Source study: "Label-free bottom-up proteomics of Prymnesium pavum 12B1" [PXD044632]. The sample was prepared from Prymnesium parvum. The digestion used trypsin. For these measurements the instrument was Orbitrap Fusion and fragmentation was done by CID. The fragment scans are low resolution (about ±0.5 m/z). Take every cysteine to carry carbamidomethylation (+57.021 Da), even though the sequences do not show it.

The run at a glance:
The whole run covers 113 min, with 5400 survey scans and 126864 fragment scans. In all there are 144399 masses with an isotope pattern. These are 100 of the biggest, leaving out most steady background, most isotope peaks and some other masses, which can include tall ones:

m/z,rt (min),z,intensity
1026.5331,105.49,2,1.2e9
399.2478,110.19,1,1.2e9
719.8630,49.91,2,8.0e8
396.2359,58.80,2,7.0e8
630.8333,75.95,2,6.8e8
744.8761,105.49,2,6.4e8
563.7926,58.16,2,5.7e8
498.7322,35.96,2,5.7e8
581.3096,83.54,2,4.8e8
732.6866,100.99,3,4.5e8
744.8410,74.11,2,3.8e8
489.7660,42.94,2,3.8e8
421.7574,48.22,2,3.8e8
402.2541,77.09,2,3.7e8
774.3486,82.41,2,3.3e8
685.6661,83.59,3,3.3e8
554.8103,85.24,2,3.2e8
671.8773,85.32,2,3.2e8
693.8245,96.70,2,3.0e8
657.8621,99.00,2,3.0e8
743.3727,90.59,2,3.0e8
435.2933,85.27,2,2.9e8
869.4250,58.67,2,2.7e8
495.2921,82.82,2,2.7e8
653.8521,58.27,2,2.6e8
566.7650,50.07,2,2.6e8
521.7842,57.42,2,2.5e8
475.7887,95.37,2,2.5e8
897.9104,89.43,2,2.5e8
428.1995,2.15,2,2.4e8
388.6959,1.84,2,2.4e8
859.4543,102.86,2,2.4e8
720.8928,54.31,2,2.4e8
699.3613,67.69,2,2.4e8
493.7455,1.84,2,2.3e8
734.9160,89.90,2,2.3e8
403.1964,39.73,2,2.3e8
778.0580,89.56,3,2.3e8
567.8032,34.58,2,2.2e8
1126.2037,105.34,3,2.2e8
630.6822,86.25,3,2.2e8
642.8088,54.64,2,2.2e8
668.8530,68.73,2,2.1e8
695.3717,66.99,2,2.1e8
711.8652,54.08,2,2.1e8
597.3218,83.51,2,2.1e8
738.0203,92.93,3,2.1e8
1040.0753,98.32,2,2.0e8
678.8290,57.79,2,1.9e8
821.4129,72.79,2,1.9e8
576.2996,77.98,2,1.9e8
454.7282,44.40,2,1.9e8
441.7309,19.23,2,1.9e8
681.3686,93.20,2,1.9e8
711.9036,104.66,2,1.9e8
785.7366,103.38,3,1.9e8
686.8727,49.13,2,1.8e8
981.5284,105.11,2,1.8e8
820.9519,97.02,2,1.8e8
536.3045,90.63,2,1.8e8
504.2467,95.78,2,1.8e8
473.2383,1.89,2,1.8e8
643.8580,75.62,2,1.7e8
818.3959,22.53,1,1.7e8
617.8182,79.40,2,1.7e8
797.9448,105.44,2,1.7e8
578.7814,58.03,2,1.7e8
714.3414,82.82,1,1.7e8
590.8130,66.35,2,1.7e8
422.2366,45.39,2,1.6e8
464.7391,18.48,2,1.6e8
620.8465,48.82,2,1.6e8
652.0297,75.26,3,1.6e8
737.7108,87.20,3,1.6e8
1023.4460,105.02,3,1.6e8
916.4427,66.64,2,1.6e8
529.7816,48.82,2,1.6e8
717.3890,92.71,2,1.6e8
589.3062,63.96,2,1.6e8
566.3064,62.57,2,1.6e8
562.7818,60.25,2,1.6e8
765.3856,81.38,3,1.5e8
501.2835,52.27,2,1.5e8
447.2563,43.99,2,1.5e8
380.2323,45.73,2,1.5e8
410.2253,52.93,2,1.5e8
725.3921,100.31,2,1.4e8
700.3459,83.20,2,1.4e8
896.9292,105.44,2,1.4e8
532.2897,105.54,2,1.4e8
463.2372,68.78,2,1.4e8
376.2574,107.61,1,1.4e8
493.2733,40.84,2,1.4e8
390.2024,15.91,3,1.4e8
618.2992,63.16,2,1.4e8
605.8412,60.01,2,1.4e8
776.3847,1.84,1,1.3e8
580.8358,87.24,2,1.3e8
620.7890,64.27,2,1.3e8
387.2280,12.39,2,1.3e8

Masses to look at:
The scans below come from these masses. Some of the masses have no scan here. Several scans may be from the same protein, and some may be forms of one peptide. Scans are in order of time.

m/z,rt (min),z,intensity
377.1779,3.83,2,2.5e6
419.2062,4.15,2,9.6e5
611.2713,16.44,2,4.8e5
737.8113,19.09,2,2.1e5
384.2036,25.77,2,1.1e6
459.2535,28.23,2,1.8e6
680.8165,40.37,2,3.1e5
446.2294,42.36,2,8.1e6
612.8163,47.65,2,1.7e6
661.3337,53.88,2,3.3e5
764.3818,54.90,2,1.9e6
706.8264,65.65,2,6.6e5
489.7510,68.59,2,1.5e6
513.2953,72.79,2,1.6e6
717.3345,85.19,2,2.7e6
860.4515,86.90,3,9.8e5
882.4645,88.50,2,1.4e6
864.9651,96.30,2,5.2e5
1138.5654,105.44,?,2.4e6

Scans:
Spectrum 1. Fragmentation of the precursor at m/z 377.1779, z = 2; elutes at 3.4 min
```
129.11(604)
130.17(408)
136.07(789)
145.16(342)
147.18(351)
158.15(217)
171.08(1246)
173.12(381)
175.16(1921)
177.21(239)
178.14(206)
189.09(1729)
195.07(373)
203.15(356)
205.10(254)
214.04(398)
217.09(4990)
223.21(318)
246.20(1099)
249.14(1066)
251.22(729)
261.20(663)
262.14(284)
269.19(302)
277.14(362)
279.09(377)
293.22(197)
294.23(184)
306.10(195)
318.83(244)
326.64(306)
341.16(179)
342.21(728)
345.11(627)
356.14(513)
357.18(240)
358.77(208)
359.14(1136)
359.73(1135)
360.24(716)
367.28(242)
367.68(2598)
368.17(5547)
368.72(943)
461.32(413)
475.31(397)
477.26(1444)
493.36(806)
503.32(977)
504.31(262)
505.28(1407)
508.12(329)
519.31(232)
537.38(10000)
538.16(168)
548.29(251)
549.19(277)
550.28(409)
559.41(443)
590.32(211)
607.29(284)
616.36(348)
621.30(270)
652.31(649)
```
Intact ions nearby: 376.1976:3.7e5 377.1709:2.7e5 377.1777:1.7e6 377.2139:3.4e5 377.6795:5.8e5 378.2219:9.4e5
Fragment ions: y1 +R at 175.16 | y2 +A at 246.20 | y5 +GDS at 505.28 | y6 +F at 652.31 | b2 +TF at 249.14 | y1-NH3 at 158.15 | p-H2O²⁺ at 368.17
Peptide call: TFGDSAR
Certainty: 40%

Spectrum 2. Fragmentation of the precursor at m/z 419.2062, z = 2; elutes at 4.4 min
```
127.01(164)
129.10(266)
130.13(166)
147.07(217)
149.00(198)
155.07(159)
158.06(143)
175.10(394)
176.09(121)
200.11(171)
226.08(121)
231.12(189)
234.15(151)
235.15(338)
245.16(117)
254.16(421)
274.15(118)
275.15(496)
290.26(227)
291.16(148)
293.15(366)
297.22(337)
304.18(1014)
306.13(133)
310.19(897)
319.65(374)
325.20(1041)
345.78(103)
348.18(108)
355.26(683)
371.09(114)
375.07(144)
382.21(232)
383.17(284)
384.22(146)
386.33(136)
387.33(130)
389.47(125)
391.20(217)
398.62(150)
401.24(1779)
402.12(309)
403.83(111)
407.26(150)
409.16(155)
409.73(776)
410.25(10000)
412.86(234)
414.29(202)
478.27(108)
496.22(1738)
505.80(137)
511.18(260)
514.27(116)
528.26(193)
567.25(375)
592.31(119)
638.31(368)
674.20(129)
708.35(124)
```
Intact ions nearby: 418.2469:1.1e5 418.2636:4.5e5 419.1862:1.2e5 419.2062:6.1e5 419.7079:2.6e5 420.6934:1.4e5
Fragment ions: y1 +K at 147.07 | y2 +Y at 310.19 | y4 +GE at 496.22 | y5 +A at 567.25 | y6 +A at 638.31 | y6²⁺ at 319.65 | y7²⁺ +A at 355.26 | y1-H2O at 129.10 | y2-NH3 at 293.15 | b3-NH3 at 254.16 | b4-NH3 at 325.20 | b5-NH3 at 382.21 | b6-NH3 at 511.18 | p-H2O²⁺ at 410.25
Peptide call: QAAAGEYK
Certainty: 99%

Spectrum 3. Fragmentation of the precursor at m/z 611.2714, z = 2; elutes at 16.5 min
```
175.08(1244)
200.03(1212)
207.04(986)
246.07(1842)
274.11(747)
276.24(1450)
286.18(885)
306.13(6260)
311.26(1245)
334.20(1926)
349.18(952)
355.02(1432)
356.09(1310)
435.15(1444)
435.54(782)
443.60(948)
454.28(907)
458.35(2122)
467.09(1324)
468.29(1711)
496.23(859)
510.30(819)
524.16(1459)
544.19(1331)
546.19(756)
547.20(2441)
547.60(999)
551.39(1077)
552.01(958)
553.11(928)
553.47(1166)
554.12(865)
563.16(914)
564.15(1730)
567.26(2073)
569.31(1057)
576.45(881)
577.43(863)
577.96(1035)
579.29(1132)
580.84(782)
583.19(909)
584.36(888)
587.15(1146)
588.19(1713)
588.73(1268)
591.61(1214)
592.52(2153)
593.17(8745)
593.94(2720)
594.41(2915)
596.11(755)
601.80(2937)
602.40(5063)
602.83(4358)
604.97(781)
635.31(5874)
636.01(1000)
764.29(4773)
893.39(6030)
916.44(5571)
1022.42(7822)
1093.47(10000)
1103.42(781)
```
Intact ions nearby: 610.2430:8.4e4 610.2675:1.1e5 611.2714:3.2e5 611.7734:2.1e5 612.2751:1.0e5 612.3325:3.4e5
Fragment ions: y1 +R at 175.08 | y2 +M at 306.13 | y3 +E at 435.15 | y4 +E at 564.15 | y5 +A at 635.31 | y6 +E at 764.29 | y7 +E at 893.39 | y8 +E at 1022.42 | y9 +A at 1093.47 | b2 +KA at 200.03 | b4 +EE at 458.35 | b5 +E at 587.15 | b8 +AEE at 916.44 | y4-H2O at 546.19 | b3-H2O at 311.26 | b5-H2O at 569.31 | y4-NH3 or y9²⁺ at 547.20 | p-H2O²⁺ at 602.40
Peptide call: KAEEEAEEMR
Certainty: 99%

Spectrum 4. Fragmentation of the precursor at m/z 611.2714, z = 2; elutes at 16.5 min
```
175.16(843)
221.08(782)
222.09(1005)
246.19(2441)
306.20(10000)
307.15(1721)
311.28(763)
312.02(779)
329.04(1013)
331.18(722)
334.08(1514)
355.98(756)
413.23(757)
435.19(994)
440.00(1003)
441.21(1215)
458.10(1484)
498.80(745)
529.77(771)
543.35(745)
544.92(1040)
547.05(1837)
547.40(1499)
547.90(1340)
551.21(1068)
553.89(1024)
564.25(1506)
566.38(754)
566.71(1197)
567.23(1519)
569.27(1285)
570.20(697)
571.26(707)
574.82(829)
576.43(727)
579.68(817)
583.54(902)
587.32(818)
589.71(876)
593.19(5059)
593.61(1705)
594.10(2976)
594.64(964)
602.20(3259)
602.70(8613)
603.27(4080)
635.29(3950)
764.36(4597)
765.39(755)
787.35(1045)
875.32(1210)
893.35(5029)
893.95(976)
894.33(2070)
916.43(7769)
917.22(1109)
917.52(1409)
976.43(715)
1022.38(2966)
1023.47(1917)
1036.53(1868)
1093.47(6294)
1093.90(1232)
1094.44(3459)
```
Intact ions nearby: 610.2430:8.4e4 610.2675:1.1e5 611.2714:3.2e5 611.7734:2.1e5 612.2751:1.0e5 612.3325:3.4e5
The same precursor as scan 3 and at about the same time. The peaks in common include that scan's y2, y3, y4, y5, y6, y7, y8 and y9.
Fragment ions: y1 +R at 175.16 | y2 +M at 306.20 | y3 +E at 435.19 | y4 +E at 564.25 | y5 +A at 635.29 | y6 +E at 764.36 | y7 +E at 893.35 | y8 +E at 1022.38 | y9 +A at 1093.47 | y9²⁺ at 547.40 | b4 at 458.10 | b5 +E at 587.32 | b7 +AE at 787.35 | b8 +E at 916.43 | y7-H2O at 875.32 | b3-H2O at 311.28 | b3-NH3 at 312.02 | b4-NH3 at 441.21 | b5-H2O at 569.27 | p-H2O²⁺ at 602.70 | y6 isotope at 765.39 | y8 isotope at 1023.47
Peptide call: KAEEEAEEMR
Certainty: 99%

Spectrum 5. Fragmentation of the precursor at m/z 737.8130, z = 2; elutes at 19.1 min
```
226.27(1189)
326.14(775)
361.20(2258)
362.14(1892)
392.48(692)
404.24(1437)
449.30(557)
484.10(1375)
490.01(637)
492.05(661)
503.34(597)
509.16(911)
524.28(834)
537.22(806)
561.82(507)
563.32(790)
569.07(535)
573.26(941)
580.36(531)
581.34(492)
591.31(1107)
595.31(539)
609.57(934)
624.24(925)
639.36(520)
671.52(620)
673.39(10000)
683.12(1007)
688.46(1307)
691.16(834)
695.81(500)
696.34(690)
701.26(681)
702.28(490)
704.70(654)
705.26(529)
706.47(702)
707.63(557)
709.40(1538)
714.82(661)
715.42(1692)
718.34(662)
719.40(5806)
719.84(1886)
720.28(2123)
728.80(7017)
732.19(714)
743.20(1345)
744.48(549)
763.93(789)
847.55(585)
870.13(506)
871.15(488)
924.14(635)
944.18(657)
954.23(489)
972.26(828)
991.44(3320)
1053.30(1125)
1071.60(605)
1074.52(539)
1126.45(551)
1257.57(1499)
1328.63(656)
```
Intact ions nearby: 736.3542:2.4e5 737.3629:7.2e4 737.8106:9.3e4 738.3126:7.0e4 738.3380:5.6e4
Fragment ions: none
Peptide call: no reliable match

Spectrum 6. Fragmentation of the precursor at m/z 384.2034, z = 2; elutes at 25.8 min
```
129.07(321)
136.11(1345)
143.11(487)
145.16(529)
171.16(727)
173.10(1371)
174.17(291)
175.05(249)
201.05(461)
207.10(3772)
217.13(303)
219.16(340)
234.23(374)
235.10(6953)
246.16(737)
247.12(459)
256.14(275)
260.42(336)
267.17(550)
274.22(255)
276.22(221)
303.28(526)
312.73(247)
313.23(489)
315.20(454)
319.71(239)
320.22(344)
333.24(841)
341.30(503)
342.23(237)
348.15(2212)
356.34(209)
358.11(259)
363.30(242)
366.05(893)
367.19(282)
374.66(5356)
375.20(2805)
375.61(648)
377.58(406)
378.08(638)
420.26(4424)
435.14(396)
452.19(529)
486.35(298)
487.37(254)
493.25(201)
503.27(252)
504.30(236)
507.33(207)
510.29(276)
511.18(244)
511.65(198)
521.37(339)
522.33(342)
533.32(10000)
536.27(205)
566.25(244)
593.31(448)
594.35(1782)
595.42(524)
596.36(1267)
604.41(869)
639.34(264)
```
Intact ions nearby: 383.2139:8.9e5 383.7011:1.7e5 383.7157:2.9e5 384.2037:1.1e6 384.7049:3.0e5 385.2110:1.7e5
Fragment ions: y2 +AR at 246.16 | y3 +S at 333.24 | y4 +S at 420.26 | y5 +I at 533.32 | y6 +A at 604.41 | b2 +YA at 235.10 | b3 +I at 348.15 | b5 +SS at 522.33 | b6 +A at 593.31 | y3-H2O at 315.20 | b2-H2O at 217.13 | a2 at 207.10 | a3 at 320.22 | p-H2O²⁺ at 375.20
Peptide call: YAISSAR
Certainty: 80%
Could also be: YALSSAR - 15%
Leucine and isoleucine cannot be told apart here.

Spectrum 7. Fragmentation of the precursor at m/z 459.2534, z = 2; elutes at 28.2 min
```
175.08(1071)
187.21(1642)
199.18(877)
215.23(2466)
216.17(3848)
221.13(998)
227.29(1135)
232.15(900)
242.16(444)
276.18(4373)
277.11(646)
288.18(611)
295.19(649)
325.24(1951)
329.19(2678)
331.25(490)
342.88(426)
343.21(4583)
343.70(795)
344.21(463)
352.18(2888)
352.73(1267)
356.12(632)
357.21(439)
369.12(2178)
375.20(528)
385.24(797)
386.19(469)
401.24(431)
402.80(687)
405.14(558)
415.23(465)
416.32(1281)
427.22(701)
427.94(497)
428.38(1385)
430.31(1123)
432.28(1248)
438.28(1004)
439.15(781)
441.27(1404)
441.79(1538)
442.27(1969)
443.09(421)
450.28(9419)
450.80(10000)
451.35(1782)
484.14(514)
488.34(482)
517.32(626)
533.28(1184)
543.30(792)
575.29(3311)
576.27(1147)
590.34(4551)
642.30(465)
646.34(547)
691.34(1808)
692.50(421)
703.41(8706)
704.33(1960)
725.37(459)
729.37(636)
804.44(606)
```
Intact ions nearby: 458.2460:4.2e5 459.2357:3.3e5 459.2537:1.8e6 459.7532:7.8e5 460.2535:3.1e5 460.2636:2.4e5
Fragment ions: y1 +R at 175.08 | y3 +PA at 343.21 | y4 +S at 430.31 | y5 +L at 543.30 | y6 +V at 642.30 | y7 +S at 729.37 | b3 +TSS at 276.18 | b4 +V at 375.20 | b5 +L at 488.34 | b6 +S at 575.29 | y3-H2O at 325.24 | b8-H2O at 725.37 | p-H2O²⁺ at 450.28 | b6 isotope at 576.27
Peptide call: TSSVLSPAR
Certainty: 90%

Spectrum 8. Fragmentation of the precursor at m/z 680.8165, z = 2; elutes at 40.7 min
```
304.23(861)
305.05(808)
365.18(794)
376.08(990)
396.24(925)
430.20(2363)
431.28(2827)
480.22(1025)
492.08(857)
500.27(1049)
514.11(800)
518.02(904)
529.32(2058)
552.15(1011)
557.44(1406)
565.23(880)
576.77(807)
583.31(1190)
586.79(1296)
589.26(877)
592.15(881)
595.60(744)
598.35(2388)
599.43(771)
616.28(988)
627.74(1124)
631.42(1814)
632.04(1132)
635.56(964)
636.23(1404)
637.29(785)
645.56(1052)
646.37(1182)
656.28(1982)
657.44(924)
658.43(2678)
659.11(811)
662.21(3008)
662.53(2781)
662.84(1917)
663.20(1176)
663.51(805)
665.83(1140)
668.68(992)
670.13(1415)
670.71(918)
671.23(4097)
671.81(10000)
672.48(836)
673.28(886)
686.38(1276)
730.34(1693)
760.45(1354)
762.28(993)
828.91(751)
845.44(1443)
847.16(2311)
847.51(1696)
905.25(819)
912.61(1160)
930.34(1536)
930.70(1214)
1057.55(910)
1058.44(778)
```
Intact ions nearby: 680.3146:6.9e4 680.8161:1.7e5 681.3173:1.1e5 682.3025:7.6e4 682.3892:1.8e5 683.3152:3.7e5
Fragment ions: y3 +QQR at 431.28 | y5 +EA at 631.42 | y6 +E at 760.45 | y7 +S at 847.51 | y9 +PI at 1057.55 | y9²⁺ at 529.32 | b3 +STD at 304.23 | b7 at 730.34 | b6-H2O at 583.31 | p-H2O²⁺ at 671.81
Peptide call: STDPISEEAQQR
Certainty: 99%

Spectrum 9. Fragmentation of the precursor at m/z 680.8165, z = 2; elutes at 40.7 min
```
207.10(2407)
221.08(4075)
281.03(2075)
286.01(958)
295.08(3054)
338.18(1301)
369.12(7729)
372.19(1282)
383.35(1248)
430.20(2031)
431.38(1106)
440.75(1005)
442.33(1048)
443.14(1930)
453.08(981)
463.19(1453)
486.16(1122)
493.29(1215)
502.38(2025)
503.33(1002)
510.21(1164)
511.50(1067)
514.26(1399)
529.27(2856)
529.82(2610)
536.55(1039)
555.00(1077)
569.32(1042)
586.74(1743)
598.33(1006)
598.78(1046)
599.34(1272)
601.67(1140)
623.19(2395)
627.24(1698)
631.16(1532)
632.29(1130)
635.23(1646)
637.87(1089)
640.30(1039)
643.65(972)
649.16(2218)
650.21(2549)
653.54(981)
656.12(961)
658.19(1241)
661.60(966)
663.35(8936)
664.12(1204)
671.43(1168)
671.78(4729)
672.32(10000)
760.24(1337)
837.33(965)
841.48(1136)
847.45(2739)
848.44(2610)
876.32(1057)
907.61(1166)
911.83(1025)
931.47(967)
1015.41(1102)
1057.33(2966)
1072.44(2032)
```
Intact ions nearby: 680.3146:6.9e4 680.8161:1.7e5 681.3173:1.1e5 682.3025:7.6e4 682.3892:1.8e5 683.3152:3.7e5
The same precursor as scan 8 and at about the same time. The peaks in common include scan 8's y5, y6, y7, y9 and y9²⁺.
Fragment ions: y4 at 502.38 | y5 +E at 631.16 | y6 +E at 760.24 | y7 +S at 847.45 | y9 +PI at 1057.33 | y9²⁺ at 529.27 | y10²⁺ +D at 586.74 | b5 at 514.26 | a5 at 486.16 | b3-H2O or y2-NH3 at 286.01 | p-H2O²⁺ at 671.78
Peptide call: STDPISEEAQQR
Certainty: 99%

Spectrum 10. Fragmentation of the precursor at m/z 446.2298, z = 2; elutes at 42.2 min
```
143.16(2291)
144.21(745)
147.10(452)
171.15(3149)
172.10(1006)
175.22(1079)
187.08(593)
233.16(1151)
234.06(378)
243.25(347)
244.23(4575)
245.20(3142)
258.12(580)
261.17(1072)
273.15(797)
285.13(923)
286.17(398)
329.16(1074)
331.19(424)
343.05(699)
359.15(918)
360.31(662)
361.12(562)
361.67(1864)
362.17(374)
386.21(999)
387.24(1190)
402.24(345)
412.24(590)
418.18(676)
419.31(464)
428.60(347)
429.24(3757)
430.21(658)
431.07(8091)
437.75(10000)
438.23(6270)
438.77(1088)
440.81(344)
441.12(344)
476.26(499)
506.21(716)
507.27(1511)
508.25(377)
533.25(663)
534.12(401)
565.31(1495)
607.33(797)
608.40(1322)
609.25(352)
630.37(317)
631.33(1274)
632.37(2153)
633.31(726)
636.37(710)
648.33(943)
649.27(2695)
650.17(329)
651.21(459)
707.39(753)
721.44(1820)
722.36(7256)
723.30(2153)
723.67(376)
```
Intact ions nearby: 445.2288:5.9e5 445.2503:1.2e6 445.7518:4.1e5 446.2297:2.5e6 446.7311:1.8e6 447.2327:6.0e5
Fragment ions: none
Peptide call: none found

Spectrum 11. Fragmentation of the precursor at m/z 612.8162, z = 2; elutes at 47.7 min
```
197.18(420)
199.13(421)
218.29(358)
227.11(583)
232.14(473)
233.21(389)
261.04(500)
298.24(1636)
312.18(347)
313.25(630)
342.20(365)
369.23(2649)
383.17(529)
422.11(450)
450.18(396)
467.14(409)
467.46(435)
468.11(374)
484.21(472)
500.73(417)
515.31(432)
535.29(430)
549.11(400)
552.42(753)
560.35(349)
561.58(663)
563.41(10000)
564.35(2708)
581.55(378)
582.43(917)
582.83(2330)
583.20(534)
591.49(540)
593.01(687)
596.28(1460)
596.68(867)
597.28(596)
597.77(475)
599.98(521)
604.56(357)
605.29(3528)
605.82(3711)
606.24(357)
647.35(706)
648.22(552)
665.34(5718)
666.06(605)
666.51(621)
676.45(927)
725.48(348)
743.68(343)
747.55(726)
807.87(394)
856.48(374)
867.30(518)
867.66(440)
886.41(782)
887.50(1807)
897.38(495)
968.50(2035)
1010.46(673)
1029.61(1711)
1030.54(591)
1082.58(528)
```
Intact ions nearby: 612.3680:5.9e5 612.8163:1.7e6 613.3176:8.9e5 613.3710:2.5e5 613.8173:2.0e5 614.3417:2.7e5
Fragment ions: none
Peptide call: unknown

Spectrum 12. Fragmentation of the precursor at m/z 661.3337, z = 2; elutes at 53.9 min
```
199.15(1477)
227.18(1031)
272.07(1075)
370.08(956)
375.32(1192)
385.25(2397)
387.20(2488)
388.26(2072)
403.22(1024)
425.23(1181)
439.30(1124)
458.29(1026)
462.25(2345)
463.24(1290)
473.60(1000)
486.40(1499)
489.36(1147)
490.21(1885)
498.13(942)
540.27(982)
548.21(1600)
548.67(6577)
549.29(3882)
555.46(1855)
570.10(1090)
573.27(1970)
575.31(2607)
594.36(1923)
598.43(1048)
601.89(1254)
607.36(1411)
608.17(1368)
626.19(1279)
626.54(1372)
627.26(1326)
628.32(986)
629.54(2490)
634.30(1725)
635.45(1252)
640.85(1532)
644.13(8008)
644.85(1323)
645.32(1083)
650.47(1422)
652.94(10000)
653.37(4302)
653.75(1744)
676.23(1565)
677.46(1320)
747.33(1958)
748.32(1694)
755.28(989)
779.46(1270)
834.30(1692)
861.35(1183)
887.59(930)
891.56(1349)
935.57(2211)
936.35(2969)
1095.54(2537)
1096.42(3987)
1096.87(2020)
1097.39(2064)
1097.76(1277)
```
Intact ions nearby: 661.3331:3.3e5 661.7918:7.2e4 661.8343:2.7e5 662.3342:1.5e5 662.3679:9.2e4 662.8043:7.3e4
Fragment ions: y4 at 462.25 | y6 +TL at 676.23 | y8 +SA at 834.30 | y9 +T at 935.57 | y10 +C at 1095.54 | y10²⁺ at 548.67 | b2 +LI at 227.18 | b3 +C at 387.20 | a2 at 199.15 | b5 or y5 at 575.31 | y7 or b7 at 747.33
Peptide call: LICTSATLDAEK
Certainty: 99%

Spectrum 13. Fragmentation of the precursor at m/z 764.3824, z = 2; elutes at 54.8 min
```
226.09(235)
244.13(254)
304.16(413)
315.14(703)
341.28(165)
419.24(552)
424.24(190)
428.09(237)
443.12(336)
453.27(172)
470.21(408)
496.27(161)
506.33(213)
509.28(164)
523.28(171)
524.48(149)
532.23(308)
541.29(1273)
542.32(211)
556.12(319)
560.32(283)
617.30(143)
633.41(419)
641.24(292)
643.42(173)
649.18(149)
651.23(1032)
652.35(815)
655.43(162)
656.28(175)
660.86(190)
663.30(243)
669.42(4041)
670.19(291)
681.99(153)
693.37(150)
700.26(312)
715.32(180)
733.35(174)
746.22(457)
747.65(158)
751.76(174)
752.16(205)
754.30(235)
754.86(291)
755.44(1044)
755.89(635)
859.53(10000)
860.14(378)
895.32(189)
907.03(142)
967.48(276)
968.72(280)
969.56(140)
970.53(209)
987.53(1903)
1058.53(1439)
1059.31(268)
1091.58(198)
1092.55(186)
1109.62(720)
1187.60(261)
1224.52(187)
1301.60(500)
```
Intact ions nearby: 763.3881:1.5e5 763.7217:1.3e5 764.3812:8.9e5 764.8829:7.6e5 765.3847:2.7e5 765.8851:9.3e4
Fragment ions: y2 +ER at 304.16 | y3 +D at 419.24 | y4 +I at 532.23 | y5 +T at 633.41 | y7 +PE at 859.53 | y8 +Q at 987.53 | y9 +A at 1058.53 | y10 +E at 1187.60 | y11 +N at 1301.60 | b4 at 470.21 | b5 +A at 541.29 | b6 +Q at 669.42 | b10 at 1109.62 | y8-NH3 at 970.53 | b4-NH3 at 453.27 | y11²⁺ or b6-H2O at 651.23 | p-H2O²⁺ at 755.44 | b5 isotope at 542.32
Peptide call: LINEAQPETIDER
Certainty: 99%

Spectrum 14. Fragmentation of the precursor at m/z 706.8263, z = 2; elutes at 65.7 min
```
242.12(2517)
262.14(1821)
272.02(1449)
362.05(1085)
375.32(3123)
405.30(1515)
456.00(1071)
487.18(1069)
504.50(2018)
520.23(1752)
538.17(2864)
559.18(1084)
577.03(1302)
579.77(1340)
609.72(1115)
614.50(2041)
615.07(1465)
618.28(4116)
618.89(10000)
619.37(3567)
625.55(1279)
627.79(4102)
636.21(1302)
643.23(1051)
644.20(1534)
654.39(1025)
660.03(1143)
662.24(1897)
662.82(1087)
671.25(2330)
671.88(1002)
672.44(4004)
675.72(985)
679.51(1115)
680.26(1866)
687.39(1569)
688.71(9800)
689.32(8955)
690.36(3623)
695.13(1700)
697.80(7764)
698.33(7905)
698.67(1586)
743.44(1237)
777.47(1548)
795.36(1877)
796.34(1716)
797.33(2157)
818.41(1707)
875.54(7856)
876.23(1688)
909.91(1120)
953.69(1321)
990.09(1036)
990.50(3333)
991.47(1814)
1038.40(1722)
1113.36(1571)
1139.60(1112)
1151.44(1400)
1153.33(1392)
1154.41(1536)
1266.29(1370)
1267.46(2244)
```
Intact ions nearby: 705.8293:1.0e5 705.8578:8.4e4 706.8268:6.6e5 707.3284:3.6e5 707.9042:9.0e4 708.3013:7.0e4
Fragment ions: y2 +DK at 262.14 | y3 +L at 375.32 | y4 +E at 504.50 | y5 +N at 618.28 | y7 +LS at 818.41 | y8 +G at 875.54 | y9 +D at 990.50 | y11²⁺ +TY at 627.79 | b5 at 538.17 | b8 +GLS at 795.36 | b10 +NE at 1038.40 | b11 +L at 1151.44 | y6-H2O at 687.39 | b3-H2O at 242.12 | b4-H2O at 405.30 | b5-H2O at 520.23 | b8-H2O at 777.47 | p-H2O²⁺ at 697.80 | y9 isotope at 991.47
Peptide call: ASTYDGLSNELDK
Certainty: 99%

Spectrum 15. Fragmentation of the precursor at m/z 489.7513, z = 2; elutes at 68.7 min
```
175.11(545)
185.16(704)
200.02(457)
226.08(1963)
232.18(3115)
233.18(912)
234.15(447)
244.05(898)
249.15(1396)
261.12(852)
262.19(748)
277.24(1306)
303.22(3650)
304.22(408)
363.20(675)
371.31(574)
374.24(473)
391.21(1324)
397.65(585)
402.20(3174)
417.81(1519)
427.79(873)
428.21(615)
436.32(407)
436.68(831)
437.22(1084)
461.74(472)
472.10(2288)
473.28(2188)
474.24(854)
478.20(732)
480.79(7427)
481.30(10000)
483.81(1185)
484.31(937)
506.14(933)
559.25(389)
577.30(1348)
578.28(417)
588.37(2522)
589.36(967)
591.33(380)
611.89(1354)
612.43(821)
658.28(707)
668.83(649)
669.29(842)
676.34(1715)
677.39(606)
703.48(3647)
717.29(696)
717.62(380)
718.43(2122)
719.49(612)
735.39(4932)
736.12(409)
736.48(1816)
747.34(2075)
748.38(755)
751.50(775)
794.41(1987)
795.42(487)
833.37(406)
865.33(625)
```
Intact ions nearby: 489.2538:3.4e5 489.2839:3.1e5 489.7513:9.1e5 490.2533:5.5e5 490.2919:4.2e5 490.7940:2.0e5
Fragment ions: y1 +R at 175.11 | y2 +G at 232.18 | y3 +A at 303.22 | y4 +V at 402.20 | y5 +A at 473.28 | y6 +D at 588.37 | y7 +F at 735.39 | y8²⁺ +V at 417.81 | b3 +GSV at 244.05 | b4 +F at 391.21 | b5 +D at 506.14 | b6 +A at 577.30 | b7 +V at 676.34 | b8 +A at 747.34 | y7-H2O at 717.29 | b3-H2O at 226.08 | b6-H2O at 559.25 | b7-H2O at 658.28 | a4 at 363.20 | a5 at 478.20 | p-H2O²⁺ at 480.79 | y5 isotope at 474.24 | b6 isotope at 578.28 | y6 isotope at 589.36 | b7 isotope at 677.39 | b8 isotope at 748.38
Peptide call: GSVFDAVAGR
Certainty: 99%

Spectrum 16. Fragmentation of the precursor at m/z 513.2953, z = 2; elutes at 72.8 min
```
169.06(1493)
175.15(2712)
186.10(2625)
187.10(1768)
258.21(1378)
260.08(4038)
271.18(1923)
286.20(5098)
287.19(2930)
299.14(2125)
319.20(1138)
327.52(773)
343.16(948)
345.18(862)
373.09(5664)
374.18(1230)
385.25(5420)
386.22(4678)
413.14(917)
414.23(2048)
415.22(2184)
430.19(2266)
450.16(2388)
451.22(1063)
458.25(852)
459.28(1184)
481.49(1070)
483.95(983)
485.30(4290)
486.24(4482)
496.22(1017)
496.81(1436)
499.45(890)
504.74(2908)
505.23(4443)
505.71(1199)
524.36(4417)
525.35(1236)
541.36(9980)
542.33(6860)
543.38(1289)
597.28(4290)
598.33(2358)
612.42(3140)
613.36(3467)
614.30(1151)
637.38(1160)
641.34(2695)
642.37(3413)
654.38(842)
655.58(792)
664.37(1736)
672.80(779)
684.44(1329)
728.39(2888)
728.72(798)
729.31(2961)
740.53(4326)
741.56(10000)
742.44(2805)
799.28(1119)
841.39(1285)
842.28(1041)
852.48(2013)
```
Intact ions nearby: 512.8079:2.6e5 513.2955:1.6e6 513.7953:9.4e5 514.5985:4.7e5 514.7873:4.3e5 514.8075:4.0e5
Fragment ions: y1 +R at 175.15 | y3 +PL at 385.25 | y5 +GV at 541.36 | y6 +A at 612.42 | y8 +GA at 740.53 | b2 +VW at 286.20 | b3 +G at 343.16 | b4 +A at 414.23 | b5 +A at 485.30 | b7 +GV at 641.34 | a2 at 258.21 | y2-NH3 or y5²⁺ at 271.18 | y5-NH3 or b6-H2O at 524.36
Peptide call: VWGAAGVPLR
Certainty: 99%

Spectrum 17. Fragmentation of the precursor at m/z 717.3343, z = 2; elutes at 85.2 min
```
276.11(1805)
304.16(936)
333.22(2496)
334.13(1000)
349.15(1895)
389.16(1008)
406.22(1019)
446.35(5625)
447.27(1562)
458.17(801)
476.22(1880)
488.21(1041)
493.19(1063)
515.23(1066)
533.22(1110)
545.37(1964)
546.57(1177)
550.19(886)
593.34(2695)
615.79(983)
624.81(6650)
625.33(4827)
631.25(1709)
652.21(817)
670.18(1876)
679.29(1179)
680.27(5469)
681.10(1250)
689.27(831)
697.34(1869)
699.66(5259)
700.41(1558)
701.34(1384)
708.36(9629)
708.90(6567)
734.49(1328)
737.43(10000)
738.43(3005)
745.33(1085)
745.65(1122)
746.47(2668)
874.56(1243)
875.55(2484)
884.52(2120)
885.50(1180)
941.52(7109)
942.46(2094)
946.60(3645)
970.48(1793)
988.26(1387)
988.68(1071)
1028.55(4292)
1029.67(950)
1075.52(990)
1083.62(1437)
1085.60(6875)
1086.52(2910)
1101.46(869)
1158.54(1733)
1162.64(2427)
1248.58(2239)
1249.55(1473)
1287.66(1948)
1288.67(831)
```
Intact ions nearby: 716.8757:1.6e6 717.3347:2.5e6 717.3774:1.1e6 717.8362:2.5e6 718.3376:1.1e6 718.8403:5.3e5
Fragment ions: y2 +EK at 276.11 | y4 +GL at 446.35 | y5 +F at 593.34 | y7 +GS at 737.43 | y8 +F at 884.52 | y9 +G at 941.52 | y10 +S at 1028.55 | y11 +G at 1085.60 | y12 +Y at 1248.58 | y12²⁺ at 624.81 | b3 +ANY at 349.15 | b4 +G at 406.22 | b5 +S at 493.19 | b6 +G at 550.19 | b7 +F at 697.34 | b12 at 1158.54 | b13 +E at 1287.66 | b4-NH3 at 389.16 | b5-NH3 at 476.22 | b6-NH3 at 533.22 | b7-H2O at 679.29 | b10-H2O at 970.48 | y6 or b7-NH3 at 680.27 | p-H2O²⁺ at 708.36 | y4 isotope at 447.27 | y7 isotope at 738.43 | y8 isotope at 885.50 | y9 isotope at 942.46 | y10 isotope at 1029.67 | y11 isotope at 1086.52 | y12 isotope at 1249.55 | b13 isotope at 1288.67
Peptide call: ANYGSGFGSFGLEK
Certainty: 99%

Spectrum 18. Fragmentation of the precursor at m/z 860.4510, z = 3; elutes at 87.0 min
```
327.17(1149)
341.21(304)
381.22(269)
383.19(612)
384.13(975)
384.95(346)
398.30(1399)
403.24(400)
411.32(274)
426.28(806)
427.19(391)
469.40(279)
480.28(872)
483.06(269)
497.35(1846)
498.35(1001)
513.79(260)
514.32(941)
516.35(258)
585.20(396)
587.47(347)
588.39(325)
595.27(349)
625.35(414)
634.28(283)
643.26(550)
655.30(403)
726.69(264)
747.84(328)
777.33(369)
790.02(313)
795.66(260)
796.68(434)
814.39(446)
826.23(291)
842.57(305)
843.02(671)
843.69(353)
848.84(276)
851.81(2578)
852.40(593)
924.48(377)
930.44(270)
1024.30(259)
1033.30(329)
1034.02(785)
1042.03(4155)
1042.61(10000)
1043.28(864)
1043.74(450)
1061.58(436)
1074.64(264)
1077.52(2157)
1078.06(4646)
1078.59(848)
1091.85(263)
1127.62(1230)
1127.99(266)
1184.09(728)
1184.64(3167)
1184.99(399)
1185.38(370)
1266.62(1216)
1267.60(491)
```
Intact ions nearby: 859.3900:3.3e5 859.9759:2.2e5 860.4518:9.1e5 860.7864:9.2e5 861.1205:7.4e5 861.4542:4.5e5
Fragment ions: y4 at 403.24 | y5 +I at 516.35 | y6 +A at 587.47 | y8 +NL at 814.39 | y15²⁺ at 842.57 | y19²⁺ at 1042.03 | y20²⁺ +A at 1077.52 | y22²⁺ +NV at 1184.09 | b3 +VIN at 327.17 | b4 +V at 426.28 | b5 +A at 497.35 | b5-NH3 at 480.28 | a4 or b8²⁺ at 398.30
Peptide call: VINVAPSNTFHQTENLNLAINAAK
Certainty: 99%

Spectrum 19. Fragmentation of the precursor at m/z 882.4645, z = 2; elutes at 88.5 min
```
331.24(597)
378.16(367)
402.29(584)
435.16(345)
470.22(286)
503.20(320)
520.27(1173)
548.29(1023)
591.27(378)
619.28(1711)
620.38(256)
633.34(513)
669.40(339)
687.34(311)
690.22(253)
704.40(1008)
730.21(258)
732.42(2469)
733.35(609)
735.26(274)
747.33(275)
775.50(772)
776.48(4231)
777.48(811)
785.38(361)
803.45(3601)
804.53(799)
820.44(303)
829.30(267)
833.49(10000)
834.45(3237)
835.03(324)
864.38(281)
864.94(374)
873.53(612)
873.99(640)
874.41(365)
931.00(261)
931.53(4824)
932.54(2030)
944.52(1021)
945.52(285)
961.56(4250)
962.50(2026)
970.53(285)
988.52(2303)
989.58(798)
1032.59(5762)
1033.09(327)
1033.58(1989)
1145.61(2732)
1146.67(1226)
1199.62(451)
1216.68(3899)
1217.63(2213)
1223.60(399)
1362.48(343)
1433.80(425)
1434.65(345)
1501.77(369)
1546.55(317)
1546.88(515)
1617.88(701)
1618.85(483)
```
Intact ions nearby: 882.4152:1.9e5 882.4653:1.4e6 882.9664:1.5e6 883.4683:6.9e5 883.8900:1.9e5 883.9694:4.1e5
Fragment ions: y3 +LAK at 331.24 | y4 +A at 402.29 | y7 +PNY at 776.48 | y8 +G at 833.49 | y9 +Q at 961.56 | y10 +A at 1032.59 | y11 +L at 1145.61 | y12 +A at 1216.68 | y15 +DGI at 1501.77 | b3 +YVD at 378.16 | b4 +G at 435.16 | b5 +I at 548.29 | b6 +A at 619.28 | b7 +L at 732.42 | b8 +A at 803.45 | b9 +Q at 931.53 | b10 +G at 988.52 | b14 at 1433.80 | b15 +L at 1546.88 | b16 +A at 1617.88 | y9-NH3 at 944.52 | b8-H2O at 785.38 | b10-H2O at 970.53 | a5 at 520.27 | a6 at 591.27 | a7 at 704.40 | a8 at 775.50 | p-H2O²⁺ at 873.53 | b6 isotope at 620.38 | b7 isotope at 733.35 | y7 isotope at 777.48 | b8 isotope at 804.53 | y8 isotope at 834.45 | b9 isotope at 932.54 | y9-NH3 isotope at 945.52 | y9 isotope at 962.50 | b10 isotope at 989.58 | y11 isotope at 1146.67 | y12 isotope at 1217.63 | b14 isotope at 1434.65 | b16 isotope at 1618.85
Peptide call: YVDGIALAQGPNYALAK
Certainty: 99%

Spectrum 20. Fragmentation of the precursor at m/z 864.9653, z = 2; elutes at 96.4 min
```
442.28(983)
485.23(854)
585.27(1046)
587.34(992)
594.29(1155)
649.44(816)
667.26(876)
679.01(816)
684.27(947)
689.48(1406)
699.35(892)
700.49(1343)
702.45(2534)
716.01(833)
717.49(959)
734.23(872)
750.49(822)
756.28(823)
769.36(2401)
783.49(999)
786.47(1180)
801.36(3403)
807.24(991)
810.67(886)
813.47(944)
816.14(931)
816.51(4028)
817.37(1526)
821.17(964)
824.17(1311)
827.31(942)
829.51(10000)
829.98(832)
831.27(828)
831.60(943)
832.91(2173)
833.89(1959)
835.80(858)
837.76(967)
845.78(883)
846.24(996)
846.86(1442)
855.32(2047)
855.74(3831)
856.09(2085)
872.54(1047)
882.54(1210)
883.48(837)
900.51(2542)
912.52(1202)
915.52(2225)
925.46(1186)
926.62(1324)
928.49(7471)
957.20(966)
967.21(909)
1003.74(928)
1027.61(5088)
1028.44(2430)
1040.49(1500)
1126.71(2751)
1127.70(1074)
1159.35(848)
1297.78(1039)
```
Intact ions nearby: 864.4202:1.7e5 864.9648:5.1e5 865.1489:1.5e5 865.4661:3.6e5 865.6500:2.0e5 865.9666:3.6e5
Fragment ions: y8 at 829.51 | y9 +V at 928.49 | y10 +V at 1027.61 | y11 +V at 1126.71 | b7 at 702.45 | b8 +V at 801.36 | b9 +V at 900.51 | b6-H2O at 585.27 | b7-H2O at 684.27 | b8-H2O at 783.49 | b9-H2O at 882.54 | p-H2O²⁺ at 855.74 | b9-H2O isotope at 883.48 | y10 isotope at 1028.44 | y11 isotope at 1127.70
Peptide call: VGMDSLVVVPISQASAR
Certainty: 90%

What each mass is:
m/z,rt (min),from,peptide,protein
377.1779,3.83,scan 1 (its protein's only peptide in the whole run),TFGDSAR (only a guess),"Cyclic nucleotide-binding domain-containing protein (A0AB34JMM2), if the peptide is right (rests on one peptide)"
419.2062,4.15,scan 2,QAAAGEYK,CFA20 domain-containing protein (A0AB34JEJ0)
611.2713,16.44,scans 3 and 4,KAEEEAEEMR,Fimbrin (A0AB34IXE3)
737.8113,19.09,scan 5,not assigned,-
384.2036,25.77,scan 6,YAISSAR (I or L uncertain),Fimbrin (A0AB34IXE3)
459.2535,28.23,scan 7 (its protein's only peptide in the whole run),TSSVLSPAR,Carbohydrate kinase PfkB domain-containing protein (A0AB34IIX4) (rests on one peptide)
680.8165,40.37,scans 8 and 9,STDPISEEAQQR,Acyl-CoA dehydrogenase (A0AB34J110)
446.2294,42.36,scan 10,not assigned,-
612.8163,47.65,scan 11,not assigned,-
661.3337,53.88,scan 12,LICTSATLDAEK,RNA helicase (A0AB34JER9)
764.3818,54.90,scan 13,LINEAQPETIDER,Fimbrin (A0AB34IXE3)
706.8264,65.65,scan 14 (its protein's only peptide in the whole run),ASTYDGLSNELDK,TIR domain-containing protein (A0AB34I822) (rests on one peptide)
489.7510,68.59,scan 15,GSVFDAVAGR,Fimbrin (A0AB34IXE3)
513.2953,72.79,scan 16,VWGAAGVPLR,very-long-chain (3R)-3-hydroxyacyl-CoA dehydratase (A0AB34IUV9)
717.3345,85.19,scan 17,ANYGSGFGSFGLEK,very-long-chain (3R)-3-hydroxyacyl-CoA dehydratase (A0AB34IUV9)
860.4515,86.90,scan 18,VINVAPSNTFHQTENLNLAINAAK,Fimbrin (A0AB34IXE3)
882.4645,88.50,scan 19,YVDGIALAQGPNYALAK,very-long-chain (3R)-3-hydroxyacyl-CoA dehydratase (A0AB34IUV9)
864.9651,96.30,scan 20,VGMDSLVVVPISQASAR,RNA helicase (A0AB34JER9)
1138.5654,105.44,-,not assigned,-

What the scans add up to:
- Scans 3, 4, 6, 13, 15 and 18: 5 peptides of Fimbrin (AB1Y20_004767, A0AB34IXE3). These scans cover residues 98-107, 169-178, 331-367 and 750-756 of its 795 residues.
- Scans 12 and 20: 2 peptides of RNA helicase (AB1Y20_003379, A0AB34JER9). These scans cover residues 608-619 and 764-780 of its 1113 residues.
- Scans 16, 17 and 19: 3 peptides of very-long-chain (3R)-3-hydroxyacyl-CoA dehydratase (AB1Y20_007234, A0AB34IUV9). These scans cover residues 40-49, 569-582 and 611-627 of its 768 residues.